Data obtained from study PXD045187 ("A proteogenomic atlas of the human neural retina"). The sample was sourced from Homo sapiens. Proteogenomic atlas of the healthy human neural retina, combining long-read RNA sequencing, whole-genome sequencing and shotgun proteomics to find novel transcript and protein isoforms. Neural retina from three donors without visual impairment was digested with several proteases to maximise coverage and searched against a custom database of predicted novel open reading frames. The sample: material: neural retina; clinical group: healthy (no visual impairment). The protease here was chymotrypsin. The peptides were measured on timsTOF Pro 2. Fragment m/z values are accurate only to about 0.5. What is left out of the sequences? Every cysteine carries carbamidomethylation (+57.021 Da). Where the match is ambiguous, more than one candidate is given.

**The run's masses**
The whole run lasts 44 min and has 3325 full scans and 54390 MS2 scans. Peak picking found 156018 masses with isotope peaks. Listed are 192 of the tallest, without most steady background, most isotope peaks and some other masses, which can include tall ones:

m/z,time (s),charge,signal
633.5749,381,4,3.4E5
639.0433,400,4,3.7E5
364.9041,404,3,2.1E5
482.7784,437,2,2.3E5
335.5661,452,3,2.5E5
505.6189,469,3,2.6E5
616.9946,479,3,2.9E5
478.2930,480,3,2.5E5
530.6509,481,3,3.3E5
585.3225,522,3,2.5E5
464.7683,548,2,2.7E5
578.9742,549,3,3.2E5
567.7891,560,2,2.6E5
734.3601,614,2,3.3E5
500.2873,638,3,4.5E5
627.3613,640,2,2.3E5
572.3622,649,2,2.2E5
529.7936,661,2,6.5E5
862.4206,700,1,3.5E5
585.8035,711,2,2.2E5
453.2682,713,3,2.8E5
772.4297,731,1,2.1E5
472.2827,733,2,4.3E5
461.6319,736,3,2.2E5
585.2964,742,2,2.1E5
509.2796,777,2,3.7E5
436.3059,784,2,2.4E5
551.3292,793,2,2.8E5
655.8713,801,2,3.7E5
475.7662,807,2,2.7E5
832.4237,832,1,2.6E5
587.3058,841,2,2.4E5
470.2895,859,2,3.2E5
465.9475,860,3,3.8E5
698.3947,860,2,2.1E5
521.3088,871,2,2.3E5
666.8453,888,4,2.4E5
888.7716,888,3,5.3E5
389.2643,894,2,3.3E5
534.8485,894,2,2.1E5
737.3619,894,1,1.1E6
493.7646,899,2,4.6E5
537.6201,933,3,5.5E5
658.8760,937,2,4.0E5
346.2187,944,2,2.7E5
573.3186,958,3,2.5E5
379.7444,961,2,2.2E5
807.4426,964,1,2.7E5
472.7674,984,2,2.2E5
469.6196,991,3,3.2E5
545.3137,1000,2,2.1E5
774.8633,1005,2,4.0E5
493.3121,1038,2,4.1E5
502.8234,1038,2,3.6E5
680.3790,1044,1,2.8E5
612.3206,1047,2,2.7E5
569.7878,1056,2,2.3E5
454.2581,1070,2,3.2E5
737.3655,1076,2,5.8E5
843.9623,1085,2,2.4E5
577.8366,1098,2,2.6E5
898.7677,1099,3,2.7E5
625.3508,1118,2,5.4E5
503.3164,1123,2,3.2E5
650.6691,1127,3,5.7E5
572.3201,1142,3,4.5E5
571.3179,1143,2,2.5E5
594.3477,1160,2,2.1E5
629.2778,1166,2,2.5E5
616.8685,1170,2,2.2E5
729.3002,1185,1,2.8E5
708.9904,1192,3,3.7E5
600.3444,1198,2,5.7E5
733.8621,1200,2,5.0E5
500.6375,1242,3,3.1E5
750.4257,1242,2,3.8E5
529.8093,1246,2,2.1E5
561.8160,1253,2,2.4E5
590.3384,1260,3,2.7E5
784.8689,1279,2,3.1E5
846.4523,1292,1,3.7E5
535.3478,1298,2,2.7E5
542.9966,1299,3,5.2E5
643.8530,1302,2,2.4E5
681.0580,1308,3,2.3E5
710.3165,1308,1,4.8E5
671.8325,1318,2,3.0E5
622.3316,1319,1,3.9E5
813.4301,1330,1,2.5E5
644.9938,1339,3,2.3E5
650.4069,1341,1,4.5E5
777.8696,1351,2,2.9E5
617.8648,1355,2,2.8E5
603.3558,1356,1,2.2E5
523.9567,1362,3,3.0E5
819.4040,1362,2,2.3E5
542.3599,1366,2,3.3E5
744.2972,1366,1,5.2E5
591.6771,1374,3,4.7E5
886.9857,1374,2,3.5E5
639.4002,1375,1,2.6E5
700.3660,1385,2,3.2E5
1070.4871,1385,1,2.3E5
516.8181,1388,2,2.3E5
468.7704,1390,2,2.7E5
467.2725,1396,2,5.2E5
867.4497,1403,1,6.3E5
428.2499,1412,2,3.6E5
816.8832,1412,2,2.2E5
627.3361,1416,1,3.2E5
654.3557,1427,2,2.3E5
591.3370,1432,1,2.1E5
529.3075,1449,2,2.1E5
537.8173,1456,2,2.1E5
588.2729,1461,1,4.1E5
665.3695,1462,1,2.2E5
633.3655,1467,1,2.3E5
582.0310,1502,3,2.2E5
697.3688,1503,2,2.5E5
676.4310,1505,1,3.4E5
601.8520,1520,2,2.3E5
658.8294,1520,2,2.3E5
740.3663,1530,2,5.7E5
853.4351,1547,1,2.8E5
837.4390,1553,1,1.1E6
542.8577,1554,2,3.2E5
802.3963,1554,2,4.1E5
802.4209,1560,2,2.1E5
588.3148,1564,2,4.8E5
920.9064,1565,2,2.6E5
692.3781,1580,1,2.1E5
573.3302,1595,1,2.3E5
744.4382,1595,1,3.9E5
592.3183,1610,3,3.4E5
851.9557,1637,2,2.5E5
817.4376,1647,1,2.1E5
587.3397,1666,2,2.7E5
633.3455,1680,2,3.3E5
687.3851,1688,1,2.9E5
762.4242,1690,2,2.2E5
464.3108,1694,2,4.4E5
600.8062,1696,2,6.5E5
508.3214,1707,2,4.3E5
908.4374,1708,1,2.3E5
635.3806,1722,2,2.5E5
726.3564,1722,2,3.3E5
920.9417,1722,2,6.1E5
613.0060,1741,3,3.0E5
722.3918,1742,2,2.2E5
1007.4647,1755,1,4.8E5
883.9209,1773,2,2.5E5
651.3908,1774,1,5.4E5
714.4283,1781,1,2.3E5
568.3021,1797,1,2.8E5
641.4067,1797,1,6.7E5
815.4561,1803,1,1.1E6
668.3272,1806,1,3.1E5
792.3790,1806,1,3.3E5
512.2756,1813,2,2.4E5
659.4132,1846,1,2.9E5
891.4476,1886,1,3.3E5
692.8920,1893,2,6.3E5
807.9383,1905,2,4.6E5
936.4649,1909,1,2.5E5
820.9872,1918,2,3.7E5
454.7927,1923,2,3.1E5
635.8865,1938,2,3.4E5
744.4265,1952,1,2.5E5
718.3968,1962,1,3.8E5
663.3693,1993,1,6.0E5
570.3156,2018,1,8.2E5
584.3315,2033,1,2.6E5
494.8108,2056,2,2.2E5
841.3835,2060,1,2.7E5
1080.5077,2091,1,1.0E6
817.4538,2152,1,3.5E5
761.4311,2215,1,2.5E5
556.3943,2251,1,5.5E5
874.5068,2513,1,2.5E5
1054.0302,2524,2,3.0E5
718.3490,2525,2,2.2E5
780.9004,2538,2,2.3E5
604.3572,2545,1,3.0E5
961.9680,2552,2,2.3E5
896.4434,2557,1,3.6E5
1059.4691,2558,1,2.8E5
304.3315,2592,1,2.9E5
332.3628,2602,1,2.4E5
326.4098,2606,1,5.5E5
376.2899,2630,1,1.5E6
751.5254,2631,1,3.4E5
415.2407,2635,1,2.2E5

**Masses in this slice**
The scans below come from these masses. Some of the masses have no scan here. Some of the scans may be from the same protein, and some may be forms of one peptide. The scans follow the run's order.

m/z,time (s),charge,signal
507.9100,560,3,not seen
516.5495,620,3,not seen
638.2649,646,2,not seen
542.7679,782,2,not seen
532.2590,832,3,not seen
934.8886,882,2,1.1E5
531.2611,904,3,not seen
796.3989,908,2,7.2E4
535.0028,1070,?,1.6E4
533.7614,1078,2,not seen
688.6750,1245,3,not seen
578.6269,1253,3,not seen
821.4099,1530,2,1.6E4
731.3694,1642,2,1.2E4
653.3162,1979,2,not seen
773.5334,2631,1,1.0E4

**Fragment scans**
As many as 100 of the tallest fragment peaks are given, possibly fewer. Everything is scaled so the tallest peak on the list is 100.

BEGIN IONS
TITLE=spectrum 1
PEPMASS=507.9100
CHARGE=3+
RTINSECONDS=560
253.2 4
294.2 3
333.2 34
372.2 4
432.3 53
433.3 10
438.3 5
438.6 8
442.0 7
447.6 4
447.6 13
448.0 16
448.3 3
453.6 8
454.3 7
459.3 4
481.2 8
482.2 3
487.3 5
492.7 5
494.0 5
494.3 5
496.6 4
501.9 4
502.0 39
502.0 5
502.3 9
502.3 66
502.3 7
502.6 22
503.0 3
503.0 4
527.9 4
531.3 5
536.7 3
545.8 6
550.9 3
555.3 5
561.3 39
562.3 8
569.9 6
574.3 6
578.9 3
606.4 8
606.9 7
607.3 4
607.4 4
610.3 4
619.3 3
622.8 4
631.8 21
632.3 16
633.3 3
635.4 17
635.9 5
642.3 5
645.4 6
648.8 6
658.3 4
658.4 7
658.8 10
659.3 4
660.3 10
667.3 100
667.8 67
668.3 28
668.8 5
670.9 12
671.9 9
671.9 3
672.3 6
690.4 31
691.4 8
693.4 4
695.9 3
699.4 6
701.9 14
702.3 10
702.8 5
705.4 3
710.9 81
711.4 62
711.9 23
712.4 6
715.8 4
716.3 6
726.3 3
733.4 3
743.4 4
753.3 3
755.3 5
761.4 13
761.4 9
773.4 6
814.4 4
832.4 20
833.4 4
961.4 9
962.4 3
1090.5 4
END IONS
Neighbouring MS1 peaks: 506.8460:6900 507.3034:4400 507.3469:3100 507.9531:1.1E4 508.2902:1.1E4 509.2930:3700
Ions assigned:
333.2: y3
432.3: y4
433.3: y4 isotope
481.2: b9 2+
502.3: p-H2O 3+
531.3: b5
545.8: b10 2+
561.3: y5
562.3: y5 isotope
574.3: y10 2+
631.8: y11 2+
642.3: b6-H2O
660.3: b6
667.3: y12 2+
672.3: y6-H2O
690.4: y6
691.4: y6 isotope
701.9: y13-H2O 2+
710.9: y13 2+
761.4: y7 or b7
832.4: b8
833.4: b8 isotope
961.4: b9
962.4: b9 isotope
1090.5: b10
Best match: TSADRETAEEVSAR (99%)
Source protein: Microtubule-associated protein 2 (MAP2, P11137)

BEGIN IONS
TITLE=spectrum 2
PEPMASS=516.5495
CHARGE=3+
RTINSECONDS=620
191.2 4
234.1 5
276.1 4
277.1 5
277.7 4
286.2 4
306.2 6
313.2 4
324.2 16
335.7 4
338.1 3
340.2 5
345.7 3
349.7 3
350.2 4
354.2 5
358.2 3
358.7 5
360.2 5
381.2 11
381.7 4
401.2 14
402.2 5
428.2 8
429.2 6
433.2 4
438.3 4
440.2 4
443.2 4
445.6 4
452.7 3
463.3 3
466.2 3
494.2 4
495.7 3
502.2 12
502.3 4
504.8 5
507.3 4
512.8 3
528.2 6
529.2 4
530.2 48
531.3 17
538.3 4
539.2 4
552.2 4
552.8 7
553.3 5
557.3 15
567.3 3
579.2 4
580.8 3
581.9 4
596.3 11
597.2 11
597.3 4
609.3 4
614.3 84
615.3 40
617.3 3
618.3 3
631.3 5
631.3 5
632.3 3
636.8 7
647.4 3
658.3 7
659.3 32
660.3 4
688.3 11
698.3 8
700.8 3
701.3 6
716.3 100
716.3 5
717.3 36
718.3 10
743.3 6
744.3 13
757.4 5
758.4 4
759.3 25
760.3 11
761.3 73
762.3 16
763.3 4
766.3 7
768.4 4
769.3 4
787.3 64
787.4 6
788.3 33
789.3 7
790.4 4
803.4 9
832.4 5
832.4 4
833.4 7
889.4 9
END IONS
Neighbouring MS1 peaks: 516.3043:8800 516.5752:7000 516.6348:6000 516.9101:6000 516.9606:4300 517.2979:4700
Ions assigned:
234.1: y2
286.2: b2
381.2: y7 2+
401.2: b3
402.2: b3 isotope
428.2: y4
502.2: a4
530.2: b4
531.3: b4 isotope
539.2: y5-H2O
557.3: y5
596.3: y6-H2O
614.3: y6
615.3: y6 isotope
659.3: b5
660.3: b5 isotope
688.3: a6
698.3: b6-H2O
716.3: b6
744.3: y7-NH3
761.3: y7
762.3: y7 isotope
787.3: b7
832.4: y8
889.4: y9
Best match: REDEEGAFGEHGSQ (99%)
Source protein: Microtubule-associated protein 2 (MAP2, P11137)

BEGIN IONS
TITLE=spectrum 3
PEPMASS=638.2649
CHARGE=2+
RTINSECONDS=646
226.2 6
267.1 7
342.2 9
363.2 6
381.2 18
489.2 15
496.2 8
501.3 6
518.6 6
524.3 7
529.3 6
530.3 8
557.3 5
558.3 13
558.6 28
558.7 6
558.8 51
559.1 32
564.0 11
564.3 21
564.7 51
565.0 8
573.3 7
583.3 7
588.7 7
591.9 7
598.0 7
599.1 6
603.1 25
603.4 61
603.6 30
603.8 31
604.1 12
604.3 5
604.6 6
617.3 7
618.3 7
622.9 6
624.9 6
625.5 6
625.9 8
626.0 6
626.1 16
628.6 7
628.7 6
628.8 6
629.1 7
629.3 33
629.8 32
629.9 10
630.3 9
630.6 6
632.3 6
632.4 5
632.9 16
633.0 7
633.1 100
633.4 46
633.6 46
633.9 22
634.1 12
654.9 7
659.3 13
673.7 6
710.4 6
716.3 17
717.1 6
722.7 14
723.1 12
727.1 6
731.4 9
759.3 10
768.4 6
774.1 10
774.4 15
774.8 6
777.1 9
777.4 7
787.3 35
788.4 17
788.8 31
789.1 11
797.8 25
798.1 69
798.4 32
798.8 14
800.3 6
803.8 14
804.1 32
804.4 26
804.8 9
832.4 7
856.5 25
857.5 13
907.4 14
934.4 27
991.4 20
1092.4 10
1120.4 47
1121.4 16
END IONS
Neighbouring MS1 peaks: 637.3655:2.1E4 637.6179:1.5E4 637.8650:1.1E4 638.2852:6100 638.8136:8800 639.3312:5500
Compared with scan 2, this peptide measures about 272.11 Da lighter. Recurring here: scan 2's b4, b5, b6 and b7. Moved by the same mass: scan 2's y6 to 342.2 (y3 here), y7 to 489.2 (y4 here), y9 to 617.3 (y6 here).
Ions assigned:
267.1: y2-H2O
342.2: y3
489.2: y4
530.3: b4
617.3: y6
629.3: p-H2O 2+
659.3: b5
716.3: b6
787.3: b7
788.4: b7 isotope
934.4: b8
991.4: b9
1120.4: b10
1121.4: b10 isotope
Best match: REDEEGAFGEH (90%)
Source protein: Microtubule-associated protein 2 (MAP2, P11137)

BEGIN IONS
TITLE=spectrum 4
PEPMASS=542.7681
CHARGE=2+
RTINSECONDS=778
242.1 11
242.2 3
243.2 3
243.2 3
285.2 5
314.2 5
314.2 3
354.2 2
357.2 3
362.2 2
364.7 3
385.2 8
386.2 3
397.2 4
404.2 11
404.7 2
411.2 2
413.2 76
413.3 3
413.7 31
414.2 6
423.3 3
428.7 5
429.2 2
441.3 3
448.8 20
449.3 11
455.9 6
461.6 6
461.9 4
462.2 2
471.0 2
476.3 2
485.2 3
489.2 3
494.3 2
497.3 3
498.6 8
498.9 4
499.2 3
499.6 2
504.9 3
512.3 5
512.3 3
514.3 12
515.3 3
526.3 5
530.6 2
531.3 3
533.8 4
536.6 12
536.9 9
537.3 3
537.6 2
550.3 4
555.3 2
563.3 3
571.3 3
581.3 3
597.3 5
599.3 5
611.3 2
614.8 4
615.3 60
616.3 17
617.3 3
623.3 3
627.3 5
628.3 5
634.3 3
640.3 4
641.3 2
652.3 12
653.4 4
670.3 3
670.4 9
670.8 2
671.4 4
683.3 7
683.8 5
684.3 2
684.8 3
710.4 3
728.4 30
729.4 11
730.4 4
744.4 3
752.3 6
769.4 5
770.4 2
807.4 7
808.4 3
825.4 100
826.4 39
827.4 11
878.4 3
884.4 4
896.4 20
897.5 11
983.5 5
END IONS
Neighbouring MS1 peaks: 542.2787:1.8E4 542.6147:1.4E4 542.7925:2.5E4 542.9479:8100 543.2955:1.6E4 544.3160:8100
Ions assigned:
242.1: b3-H2O
314.2: y3
357.2: b4
385.2: y4
404.2: y8-H2O 2+
413.2: y8 2+
448.8: y9 2+
514.3: y5
515.3: y5 isotope
571.3: b6
597.3: y6-H2O
615.3: y6
616.3: y6 isotope
710.4: y7-H2O
728.4: y7
729.4: y7 isotope
807.4: y8-H2O
808.4: y8-H2O isotope
825.4: y8
826.4: y8 isotope
878.4: y9-H2O
896.4: y9
897.5: y9 isotope
983.5: y10
Best match: TSAPLTEASAH (99%)
Source protein: Microtubule-associated protein 2 (MAP2, P11137)

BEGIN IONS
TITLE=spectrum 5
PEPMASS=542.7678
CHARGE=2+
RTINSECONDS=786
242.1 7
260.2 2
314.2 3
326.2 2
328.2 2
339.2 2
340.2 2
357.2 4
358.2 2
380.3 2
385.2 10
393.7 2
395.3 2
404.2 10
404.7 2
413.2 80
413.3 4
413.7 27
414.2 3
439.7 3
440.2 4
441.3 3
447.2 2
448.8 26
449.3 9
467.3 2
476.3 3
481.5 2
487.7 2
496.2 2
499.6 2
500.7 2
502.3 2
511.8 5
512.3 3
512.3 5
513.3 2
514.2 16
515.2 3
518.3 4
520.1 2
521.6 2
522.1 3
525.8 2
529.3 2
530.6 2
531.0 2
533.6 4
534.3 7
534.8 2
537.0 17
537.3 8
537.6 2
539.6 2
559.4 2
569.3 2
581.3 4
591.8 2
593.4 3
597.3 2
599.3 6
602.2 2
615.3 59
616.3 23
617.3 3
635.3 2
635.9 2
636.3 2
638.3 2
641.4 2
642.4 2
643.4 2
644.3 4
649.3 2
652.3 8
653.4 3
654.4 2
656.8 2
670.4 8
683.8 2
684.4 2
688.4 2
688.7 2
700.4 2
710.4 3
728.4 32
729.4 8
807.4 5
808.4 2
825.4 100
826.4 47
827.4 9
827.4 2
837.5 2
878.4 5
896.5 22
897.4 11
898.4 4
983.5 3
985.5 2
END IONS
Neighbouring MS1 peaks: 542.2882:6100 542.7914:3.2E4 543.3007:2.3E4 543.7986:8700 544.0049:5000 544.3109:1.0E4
The same precursor as scan 4 and at about the same time. Recurring here: that scan's y5, y6, y7, y8, y8 2+, y9, y9 2+ and y10.
Ions assigned:
242.1: b3-H2O
314.2: y3
357.2: b4
385.2: y4
404.2: y8-H2O 2+
413.2: y8 2+
448.8: y9 2+
514.2: y5
515.2: y5 isotope
597.3: y6-H2O
615.3: y6
616.3: y6 isotope
700.4: b7
710.4: y7-H2O
728.4: y7
729.4: y7 isotope
807.4: y8-H2O
808.4: y8-H2O isotope
825.4: y8
826.4: y8 isotope
878.4: y9-H2O
896.5: y9
897.4: y9 isotope
983.5: y10
Best match: TSAPLTEASAH (99%)
Source protein: Microtubule-associated protein 2 (MAP2, P11137)

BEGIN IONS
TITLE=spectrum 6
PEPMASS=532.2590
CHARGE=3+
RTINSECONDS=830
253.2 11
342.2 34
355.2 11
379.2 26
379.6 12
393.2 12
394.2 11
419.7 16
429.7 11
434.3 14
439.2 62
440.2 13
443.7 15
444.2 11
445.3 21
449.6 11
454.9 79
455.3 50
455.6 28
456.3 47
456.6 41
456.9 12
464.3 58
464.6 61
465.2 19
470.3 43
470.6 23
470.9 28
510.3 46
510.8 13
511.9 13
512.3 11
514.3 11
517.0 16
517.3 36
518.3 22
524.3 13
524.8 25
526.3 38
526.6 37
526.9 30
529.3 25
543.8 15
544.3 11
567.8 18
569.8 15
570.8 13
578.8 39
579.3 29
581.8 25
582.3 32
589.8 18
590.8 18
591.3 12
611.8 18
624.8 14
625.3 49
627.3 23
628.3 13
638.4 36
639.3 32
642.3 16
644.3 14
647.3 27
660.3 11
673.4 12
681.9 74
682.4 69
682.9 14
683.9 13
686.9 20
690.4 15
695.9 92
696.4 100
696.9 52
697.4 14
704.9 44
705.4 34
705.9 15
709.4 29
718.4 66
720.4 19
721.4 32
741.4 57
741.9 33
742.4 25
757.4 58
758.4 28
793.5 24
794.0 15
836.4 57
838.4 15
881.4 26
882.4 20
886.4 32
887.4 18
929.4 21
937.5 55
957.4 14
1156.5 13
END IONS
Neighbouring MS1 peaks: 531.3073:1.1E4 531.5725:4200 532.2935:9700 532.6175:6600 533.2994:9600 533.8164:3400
Ions assigned:
342.2: y2
355.2: y6 2+
379.2: b6 2+
419.7: y7 2+
439.2: y3
440.2: y3 isotope
443.7: b7 2+
456.6: y11 3+
464.6: b12 3+
510.3: y4
514.3: b4
526.3: p-H2O 3+
578.8: b10 2+
627.3: b11 2+
638.4: y5
642.3: b5
695.9: b12 2+
709.4: y6
741.4: y12 2+
757.4: b6
758.4: b6 isotope
838.4: y7
886.4: b7
887.4: b7 isotope
957.4: b8
1156.5: b10
Best match: (ac)-ADERKDEAKAPHW (99%)
Source protein: Microtubule-associated protein 2 (MAP2, P11137)

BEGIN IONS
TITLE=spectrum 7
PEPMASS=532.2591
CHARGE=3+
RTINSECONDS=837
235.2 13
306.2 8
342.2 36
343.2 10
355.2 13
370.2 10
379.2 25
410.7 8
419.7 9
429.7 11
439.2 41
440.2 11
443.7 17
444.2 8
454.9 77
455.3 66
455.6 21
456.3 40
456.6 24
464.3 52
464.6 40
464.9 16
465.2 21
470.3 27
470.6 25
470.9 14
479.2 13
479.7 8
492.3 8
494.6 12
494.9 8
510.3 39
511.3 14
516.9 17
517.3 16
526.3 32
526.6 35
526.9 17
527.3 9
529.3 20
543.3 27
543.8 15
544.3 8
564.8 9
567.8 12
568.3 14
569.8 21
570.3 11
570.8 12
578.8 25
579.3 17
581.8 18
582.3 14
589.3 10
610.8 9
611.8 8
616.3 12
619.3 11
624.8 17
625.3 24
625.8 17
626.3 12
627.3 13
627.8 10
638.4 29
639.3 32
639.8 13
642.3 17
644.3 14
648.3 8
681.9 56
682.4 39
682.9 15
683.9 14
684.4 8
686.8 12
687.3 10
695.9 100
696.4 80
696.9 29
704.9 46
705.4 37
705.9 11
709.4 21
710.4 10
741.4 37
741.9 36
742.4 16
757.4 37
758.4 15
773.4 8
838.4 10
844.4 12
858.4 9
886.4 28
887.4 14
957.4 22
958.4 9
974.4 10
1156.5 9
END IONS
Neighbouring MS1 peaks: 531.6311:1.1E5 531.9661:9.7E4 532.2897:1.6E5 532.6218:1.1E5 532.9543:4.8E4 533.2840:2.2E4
Same precursor as scan 6 and at about the same time. Shared peaks include that scan's y3, y4, y5, y6, y6 2+, y7, y7 2+ and y12 2+.
Ions assigned:
342.2: y2
355.2: y6 2+
379.2: b6 2+
410.7: y7-H2O 2+
419.7: y7 2+
439.2: y3
440.2: y3 isotope
443.7: b7 2+
464.3: b12 3+
479.2: b8 2+
492.3: y4-H2O
510.3: y4
511.3: y4 isotope
526.6: p-H2O 3+
543.3: b9 2+
578.8: b10 2+
619.3: y10 2+
625.3: b5-NH3
627.3: b11 2+
638.4: y5
642.3: b5
695.9: b12 2+
709.4: y6
710.4: y6 isotope
741.4: y12 2+
757.4: b6
758.4: b6 isotope
838.4: y7
886.4: b7
887.4: b7 isotope
957.4: b8
958.4: b8 isotope
1156.5: b10
Best match: (ac)-ADERKDEAKAPHW (99%)
Source protein: Microtubule-associated protein 2 (MAP2, P11137)

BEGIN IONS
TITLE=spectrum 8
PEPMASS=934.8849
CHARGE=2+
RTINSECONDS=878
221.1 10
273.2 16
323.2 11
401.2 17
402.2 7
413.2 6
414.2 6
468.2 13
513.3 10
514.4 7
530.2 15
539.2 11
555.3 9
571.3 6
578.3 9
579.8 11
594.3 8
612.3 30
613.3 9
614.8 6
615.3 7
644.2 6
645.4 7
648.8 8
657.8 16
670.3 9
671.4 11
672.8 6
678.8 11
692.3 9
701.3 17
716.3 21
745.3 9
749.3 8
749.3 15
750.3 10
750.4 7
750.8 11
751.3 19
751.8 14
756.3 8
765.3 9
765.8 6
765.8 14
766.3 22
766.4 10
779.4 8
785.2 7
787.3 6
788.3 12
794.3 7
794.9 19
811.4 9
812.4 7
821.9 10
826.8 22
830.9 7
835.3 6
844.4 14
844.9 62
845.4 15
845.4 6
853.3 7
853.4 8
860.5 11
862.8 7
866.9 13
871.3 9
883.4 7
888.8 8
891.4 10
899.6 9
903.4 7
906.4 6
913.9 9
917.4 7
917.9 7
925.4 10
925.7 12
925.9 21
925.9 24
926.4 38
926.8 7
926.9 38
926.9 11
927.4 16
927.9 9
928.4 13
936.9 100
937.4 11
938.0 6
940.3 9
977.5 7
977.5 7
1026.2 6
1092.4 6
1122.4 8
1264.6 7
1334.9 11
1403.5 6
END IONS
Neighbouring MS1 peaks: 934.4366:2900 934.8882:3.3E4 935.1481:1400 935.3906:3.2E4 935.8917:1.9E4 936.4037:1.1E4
Compared with scan 2, this peptide measures about 321.13 Da heavier. Shared peaks include that scan's b3, b4, b6 and b7. Shifted by that mass: that scan's y2 to 555.3 (y5 here), y4 to 749.3 (y7 here).
Ions assigned:
401.2: b3
468.2: y4
530.2: b4
555.3: y5
594.3: y6-H2O
612.3: y6
613.3: y6 isotope
716.3: b6
749.3: y7
787.3: b7
906.4: a8
926.4: p-H2O 2+
1092.4: a10
Best match: REDEEGAFGEHGSQGTY (99%)
Source protein: Microtubule-associated protein 2 (MAP2, P11137)

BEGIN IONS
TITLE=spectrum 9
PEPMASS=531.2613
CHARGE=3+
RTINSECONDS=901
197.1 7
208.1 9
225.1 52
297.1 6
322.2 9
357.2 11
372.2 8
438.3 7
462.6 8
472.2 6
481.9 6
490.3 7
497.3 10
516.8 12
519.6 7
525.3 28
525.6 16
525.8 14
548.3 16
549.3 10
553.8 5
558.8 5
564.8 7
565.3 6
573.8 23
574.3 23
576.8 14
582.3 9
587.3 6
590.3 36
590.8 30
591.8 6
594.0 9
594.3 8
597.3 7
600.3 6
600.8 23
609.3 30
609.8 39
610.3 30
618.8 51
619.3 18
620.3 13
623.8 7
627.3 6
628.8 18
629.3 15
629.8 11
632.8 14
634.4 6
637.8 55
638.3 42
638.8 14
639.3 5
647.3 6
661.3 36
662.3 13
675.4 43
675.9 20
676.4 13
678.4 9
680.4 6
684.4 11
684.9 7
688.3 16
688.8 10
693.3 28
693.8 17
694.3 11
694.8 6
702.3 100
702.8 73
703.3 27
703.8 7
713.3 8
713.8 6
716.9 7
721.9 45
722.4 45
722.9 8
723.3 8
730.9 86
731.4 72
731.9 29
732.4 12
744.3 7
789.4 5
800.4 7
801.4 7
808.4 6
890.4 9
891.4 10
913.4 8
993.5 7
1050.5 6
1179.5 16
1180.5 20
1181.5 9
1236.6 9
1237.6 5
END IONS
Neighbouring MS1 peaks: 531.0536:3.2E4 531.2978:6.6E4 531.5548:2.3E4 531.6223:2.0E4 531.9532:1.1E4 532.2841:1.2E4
Ions assigned:
197.1: a2
225.1: b2
322.2: b3
357.2: y4-H2O
516.8: b9 2+
525.3: p-H2O 3+
548.3: b5
573.8: b11 2+
587.3: y12 2+
609.3: b12 2+
628.8: b13-H2O 2+
637.8: b13 2+
661.3: b6
662.3: b6 isotope
684.4: y14 2+
688.3: y8
693.3: b14-H2O 2+
702.3: b14 2+
721.9: b15-H2O 2+
730.9: b15 2+
789.4: b7
913.4: y10-H2O
Best match: SHPPEIKDQGGAGEGL (99%)
Source protein: Microtubule-associated protein 2 (MAP2, P11137)

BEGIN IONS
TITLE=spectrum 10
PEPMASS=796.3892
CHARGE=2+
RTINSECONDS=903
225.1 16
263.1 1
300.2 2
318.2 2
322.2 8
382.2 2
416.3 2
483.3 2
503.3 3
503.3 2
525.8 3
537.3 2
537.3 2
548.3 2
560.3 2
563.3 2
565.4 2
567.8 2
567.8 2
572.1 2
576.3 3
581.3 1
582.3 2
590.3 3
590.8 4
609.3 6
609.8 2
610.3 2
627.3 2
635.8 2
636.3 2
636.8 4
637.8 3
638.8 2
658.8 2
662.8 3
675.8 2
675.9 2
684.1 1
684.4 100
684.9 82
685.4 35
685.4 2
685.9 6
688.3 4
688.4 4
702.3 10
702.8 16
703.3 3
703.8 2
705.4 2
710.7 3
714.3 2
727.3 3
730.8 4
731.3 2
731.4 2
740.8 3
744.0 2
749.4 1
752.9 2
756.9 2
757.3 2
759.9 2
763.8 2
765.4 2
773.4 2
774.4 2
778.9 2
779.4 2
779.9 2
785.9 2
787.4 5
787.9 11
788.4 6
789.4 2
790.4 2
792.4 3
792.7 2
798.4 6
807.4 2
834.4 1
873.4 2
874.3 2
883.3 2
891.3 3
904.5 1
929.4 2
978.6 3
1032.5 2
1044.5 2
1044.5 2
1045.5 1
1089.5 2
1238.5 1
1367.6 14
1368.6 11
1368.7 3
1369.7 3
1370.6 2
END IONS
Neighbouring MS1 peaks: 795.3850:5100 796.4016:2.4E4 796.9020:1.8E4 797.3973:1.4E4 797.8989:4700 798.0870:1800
The same neutral mass as scan 9, in a different charge state and at about the same time. Shared peaks include scan 9's b2, b3, b14 2+, y8 and y14 2+.
Ions assigned:
225.1: b2
322.2: b3
503.3: y6
684.4: y14 2+
688.4: y8
702.3: b14 2+
787.4: p-H2O 2+
1032.5: b9
1044.5: y11
1367.6: y14
1368.6: y14 isotope
Best match: SHPPEIKDQGGAGEGL (99%)
Source protein: Microtubule-associated protein 2 (MAP2, P11137)

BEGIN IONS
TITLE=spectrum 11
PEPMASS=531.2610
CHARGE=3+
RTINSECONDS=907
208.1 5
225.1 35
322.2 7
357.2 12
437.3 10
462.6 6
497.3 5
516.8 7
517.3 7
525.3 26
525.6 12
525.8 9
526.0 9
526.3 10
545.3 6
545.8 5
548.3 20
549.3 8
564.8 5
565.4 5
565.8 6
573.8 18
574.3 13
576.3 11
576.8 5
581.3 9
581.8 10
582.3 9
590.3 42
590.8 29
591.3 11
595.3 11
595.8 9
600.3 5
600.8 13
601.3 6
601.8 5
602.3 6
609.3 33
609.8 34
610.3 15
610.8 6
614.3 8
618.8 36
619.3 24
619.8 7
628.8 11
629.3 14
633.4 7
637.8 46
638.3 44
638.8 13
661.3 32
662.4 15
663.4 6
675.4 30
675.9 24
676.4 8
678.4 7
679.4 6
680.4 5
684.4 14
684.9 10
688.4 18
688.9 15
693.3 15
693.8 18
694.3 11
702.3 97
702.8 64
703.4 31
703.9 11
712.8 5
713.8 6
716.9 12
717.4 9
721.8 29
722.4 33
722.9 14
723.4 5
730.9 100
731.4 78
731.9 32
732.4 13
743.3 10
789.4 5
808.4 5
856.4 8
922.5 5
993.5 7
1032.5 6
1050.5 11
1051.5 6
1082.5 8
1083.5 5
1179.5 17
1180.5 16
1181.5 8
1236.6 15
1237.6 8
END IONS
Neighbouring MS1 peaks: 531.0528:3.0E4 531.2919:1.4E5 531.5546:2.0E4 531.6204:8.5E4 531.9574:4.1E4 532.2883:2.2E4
The same precursor as scan 9 and at about the same time. The peaks in common include that scan's b9 2+, b11 2+, b12 2+, b13 2+, b14 2+, b15 2+, y8 and y14 2+.
Ions assigned:
225.1: b2
322.2: b3
357.2: y4-H2O
516.8: b9 2+
525.3: p-H2O 3+
545.3: b10 2+
548.3: b5
549.3: b5 isotope
573.8: b11 2+
609.3: b12 2+
628.8: b13-H2O 2+
637.8: b13 2+
661.3: b6
662.4: b6 isotope
684.4: y14 2+
688.4: y8
693.3: b14-H2O 2+
702.3: b14 2+
721.8: b15-H2O 2+
730.9: b15 2+
789.4: b7
1032.5: b9
Best match: SHPPEIKDQGGAGEGL (99%)
Source protein: Microtubule-associated protein 2 (MAP2, P11137)

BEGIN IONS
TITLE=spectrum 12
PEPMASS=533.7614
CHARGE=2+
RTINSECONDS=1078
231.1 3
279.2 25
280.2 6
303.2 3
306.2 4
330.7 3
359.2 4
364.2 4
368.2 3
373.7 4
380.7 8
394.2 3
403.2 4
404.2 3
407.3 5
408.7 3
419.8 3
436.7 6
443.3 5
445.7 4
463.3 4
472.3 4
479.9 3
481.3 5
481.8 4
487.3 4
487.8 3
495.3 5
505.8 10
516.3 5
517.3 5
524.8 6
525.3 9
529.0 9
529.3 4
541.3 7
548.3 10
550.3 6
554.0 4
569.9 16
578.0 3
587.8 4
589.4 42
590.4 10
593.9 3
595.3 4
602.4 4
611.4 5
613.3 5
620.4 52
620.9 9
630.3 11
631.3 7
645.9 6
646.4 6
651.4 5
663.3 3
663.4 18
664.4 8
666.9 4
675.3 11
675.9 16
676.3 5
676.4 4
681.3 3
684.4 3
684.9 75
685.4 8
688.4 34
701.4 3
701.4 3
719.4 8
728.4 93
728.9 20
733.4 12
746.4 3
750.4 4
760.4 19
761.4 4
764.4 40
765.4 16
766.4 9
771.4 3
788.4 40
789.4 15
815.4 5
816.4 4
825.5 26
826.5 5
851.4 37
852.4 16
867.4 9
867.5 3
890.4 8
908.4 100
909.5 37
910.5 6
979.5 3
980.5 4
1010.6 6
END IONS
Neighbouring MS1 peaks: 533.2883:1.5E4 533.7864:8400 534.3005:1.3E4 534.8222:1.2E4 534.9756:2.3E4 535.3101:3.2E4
Ions assigned:
279.2: y2
303.2: b4
404.2: b5
548.3: y4
646.4: y5-NH3
663.4: y5
664.4: y5 isotope
675.3: b7
746.4: y6-H2O
760.4: a8
764.4: y6
765.4: y6 isotope
771.4: b8-NH3
788.4: b8
789.4: b8 isotope
851.4: y7
852.4: y7 isotope
867.4: b9-H2O
890.4: y8-H2O
908.4: y8
909.5: y8 isotope
979.5: y9
Best match: SAGSTDRLPY (99%)
Source protein: a variant or close relative of Microtubule-associated protein 2 (MAP2, P11137)

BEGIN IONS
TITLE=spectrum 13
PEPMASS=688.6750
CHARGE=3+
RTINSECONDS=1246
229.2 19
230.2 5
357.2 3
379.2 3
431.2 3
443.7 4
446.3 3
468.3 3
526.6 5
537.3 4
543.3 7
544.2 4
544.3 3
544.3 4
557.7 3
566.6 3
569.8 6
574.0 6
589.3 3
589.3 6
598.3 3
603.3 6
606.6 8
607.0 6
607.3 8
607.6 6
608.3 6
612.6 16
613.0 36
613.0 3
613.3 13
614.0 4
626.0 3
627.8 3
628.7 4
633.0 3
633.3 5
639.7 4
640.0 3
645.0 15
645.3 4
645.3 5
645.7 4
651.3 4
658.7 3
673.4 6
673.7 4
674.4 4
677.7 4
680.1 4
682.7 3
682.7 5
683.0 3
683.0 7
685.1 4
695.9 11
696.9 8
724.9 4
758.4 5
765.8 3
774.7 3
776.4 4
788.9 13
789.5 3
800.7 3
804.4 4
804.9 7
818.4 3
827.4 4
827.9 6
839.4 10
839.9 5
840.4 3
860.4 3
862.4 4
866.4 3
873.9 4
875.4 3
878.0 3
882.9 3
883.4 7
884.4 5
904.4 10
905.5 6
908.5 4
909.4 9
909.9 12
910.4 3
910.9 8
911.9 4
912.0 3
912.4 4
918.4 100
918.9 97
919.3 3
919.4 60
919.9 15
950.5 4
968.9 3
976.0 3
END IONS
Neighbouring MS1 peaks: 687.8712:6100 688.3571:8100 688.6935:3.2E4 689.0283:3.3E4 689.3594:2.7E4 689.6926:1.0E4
Ions assigned:
229.2: y2
612.6: b16 3+ or y16 3+
645.0: b17 3+ or y17-H2O 3+
695.9: b12 2+
788.9: b13 2+
839.4: b14 2+
908.5: y8
909.4: b16-H2O 2+ or y16-H2O 2+
918.4: y16 2+ or b16 2+
Best match: (ac)-ADERKDEAKAPHWTSAPL (99%)
Source protein: Microtubule-associated protein 2 (MAP2, P11137)

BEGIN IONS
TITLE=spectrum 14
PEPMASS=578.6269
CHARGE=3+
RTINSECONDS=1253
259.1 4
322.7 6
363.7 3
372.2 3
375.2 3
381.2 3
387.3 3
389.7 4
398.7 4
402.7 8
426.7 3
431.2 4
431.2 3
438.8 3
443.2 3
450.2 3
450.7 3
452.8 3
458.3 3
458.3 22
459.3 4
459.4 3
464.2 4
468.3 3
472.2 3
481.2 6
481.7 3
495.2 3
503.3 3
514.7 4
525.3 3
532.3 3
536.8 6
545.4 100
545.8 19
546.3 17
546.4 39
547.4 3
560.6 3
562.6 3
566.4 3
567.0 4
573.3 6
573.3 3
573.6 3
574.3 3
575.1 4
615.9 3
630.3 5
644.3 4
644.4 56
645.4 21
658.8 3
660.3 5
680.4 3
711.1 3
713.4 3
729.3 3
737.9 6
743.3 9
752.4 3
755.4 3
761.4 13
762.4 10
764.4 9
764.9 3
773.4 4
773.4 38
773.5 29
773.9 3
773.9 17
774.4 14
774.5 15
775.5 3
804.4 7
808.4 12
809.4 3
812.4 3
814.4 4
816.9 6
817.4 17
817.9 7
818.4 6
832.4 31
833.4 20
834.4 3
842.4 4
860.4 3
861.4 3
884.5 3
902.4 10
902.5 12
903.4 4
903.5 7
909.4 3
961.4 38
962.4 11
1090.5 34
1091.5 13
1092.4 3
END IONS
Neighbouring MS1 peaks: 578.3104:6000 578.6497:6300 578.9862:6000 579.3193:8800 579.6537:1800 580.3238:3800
Relative to scan 1, this peptide measures about 212.15 Da heavier. Recurring here: that scan's b6, b8, b9, b10 and b10 2+. Shifted by that mass, divided by the ion's charge: scan 1's y3 to 545.4 (y5 here), y4 to 644.4 (y6 here), y5 to 773.5 (y7 here), y6 to 902.5 (y8 here), y10 2+ to 680.4 (y12 2+ here).
Ions assigned:
375.2: b4
387.3: y3
458.3: y4
459.3: y4 isotope
545.4: y5
545.8: b10 2+
644.4: y6
645.4: y6 isotope
660.3: b6
680.4: y12 2+
737.9: y13 2+
743.3: b7-H2O or b14-H2O 2+
761.4: b7
764.4: y14-H2O 2+
773.5: y7
816.9: y15 2+
832.4: b8
833.4: b8 isotope
902.5: y8
903.4: y8 isotope
961.4: b9
962.4: b9 isotope
1090.5: b10
1091.5: b10 isotope
Best match: TSADRETAEEVSARIV (99%)
Source protein: Microtubule-associated protein 2 (MAP2, P11137)

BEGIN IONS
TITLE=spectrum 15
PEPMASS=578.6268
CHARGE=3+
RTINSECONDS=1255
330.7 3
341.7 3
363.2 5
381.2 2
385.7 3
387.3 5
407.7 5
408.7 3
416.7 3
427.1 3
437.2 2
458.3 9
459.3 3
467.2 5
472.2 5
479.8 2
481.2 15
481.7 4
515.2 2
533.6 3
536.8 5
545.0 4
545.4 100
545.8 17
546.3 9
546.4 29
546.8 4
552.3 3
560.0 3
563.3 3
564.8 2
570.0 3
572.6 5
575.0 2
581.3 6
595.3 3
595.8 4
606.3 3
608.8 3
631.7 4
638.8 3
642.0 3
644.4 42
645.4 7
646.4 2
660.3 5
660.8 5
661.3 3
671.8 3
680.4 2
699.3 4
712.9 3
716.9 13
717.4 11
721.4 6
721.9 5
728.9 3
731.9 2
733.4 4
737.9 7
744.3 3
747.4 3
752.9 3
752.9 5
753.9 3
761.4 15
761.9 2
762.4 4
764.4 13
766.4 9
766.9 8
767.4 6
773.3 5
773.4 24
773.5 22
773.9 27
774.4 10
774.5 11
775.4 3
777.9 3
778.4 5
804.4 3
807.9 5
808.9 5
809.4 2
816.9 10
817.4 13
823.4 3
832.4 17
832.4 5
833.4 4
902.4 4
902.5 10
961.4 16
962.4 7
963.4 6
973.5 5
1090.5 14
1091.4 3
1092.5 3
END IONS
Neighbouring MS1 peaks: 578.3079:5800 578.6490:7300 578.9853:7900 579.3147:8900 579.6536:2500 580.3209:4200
Same precursor as scan 14 and at about the same time. The peaks in common include that scan's b10 2+, y3, y4, y5, y6, y7, y8 and y15 2+.
Ions assigned:
387.3: y3
458.3: y4
459.3: y4 isotope
481.2: b9 2+
545.4: y5
545.8: b10 2+
644.4: y6
645.4: y6 isotope
660.3: b6
761.4: b7
764.4: y14-H2O 2+
773.5: y7
816.9: y15 2+
832.4: b8
902.5: y8
961.4: b9
962.4: b9 isotope
973.5: y9
1090.5: b10
1091.4: b10 isotope
Best match: TSADRETAEEVSARIV (99%)
Source protein: Microtubule-associated protein 2 (MAP2, P11137)

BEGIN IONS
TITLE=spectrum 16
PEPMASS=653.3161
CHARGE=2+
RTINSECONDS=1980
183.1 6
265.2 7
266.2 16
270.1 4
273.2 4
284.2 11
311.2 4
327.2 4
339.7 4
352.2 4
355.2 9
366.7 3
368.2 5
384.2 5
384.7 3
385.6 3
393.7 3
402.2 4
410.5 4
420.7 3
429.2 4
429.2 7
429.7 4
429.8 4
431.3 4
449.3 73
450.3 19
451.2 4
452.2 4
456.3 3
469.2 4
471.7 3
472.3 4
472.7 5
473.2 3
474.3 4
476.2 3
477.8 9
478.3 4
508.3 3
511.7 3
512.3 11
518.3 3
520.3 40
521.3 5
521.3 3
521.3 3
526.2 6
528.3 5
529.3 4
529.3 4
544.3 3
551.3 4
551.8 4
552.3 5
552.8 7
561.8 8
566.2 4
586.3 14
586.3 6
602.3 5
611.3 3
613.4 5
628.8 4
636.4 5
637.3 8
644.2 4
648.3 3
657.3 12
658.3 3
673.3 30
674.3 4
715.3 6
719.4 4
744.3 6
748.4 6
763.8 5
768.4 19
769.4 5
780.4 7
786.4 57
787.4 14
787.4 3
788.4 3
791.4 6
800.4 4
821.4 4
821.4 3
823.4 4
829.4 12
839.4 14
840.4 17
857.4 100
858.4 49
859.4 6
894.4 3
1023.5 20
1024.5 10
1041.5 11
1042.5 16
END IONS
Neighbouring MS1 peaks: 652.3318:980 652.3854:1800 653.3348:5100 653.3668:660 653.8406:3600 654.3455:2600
Ions assigned:
183.1: b2-H2O
265.2: y2
311.2: b4-H2O
352.2: y3
368.2: b5-H2O
431.3: y4-H2O
449.3: y4
450.3: y4 isotope
520.3: y5
521.3: y5 isotope
602.3: b7
673.3: b8
674.3: b8 isotope
768.4: b9-H2O
769.4: b9-H2O isotope
786.4: b9
787.4: b9 isotope
791.4: y8
829.4: a10
839.4: b10-H2O
857.4: b10
858.4: b10 isotope
1023.5: b12-H2O
1024.5: b12-H2O isotope
1041.5: b12
Best match: EAAGGESALAPSVF (99%)
Source protein: a variant or close relative of Microtubule-associated protein 2 (MAP2, P11137)

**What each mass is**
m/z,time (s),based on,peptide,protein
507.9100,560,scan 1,TSADRETAEEVSAR,MAP2
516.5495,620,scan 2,REDEEGAFGEHGSQ,MAP2
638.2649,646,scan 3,REDEEGAFGEH,MAP2
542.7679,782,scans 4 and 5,TSAPLTEASAH,MAP2
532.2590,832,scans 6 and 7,(ac)-ADERKDEAKAPHW,MAP2
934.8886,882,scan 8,REDEEGAFGEHGSQGTY,MAP2
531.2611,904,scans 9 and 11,SHPPEIKDQGGAGEGL,MAP2
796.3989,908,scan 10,SHPPEIKDQGGAGEGL,MAP2
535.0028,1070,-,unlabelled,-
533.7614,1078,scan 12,SAGSTDRLPY,a variant or close relative of MAP2
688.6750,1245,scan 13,(ac)-ADERKDEAKAPHWTSAPL,MAP2
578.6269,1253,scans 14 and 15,TSADRETAEEVSARIV,MAP2
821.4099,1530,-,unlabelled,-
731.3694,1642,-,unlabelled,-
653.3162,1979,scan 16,EAAGGESALAPSVF,a variant or close relative of MAP2
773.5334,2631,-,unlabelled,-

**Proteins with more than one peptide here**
- Scans 1, 2, 3, 4, 5, 6, 7, 8, 9, 10, 11, 12, 13, 14, 15 and 16: 11 peptides of Microtubule-associated protein 2 (MAP2, P11137) or of its close relatives.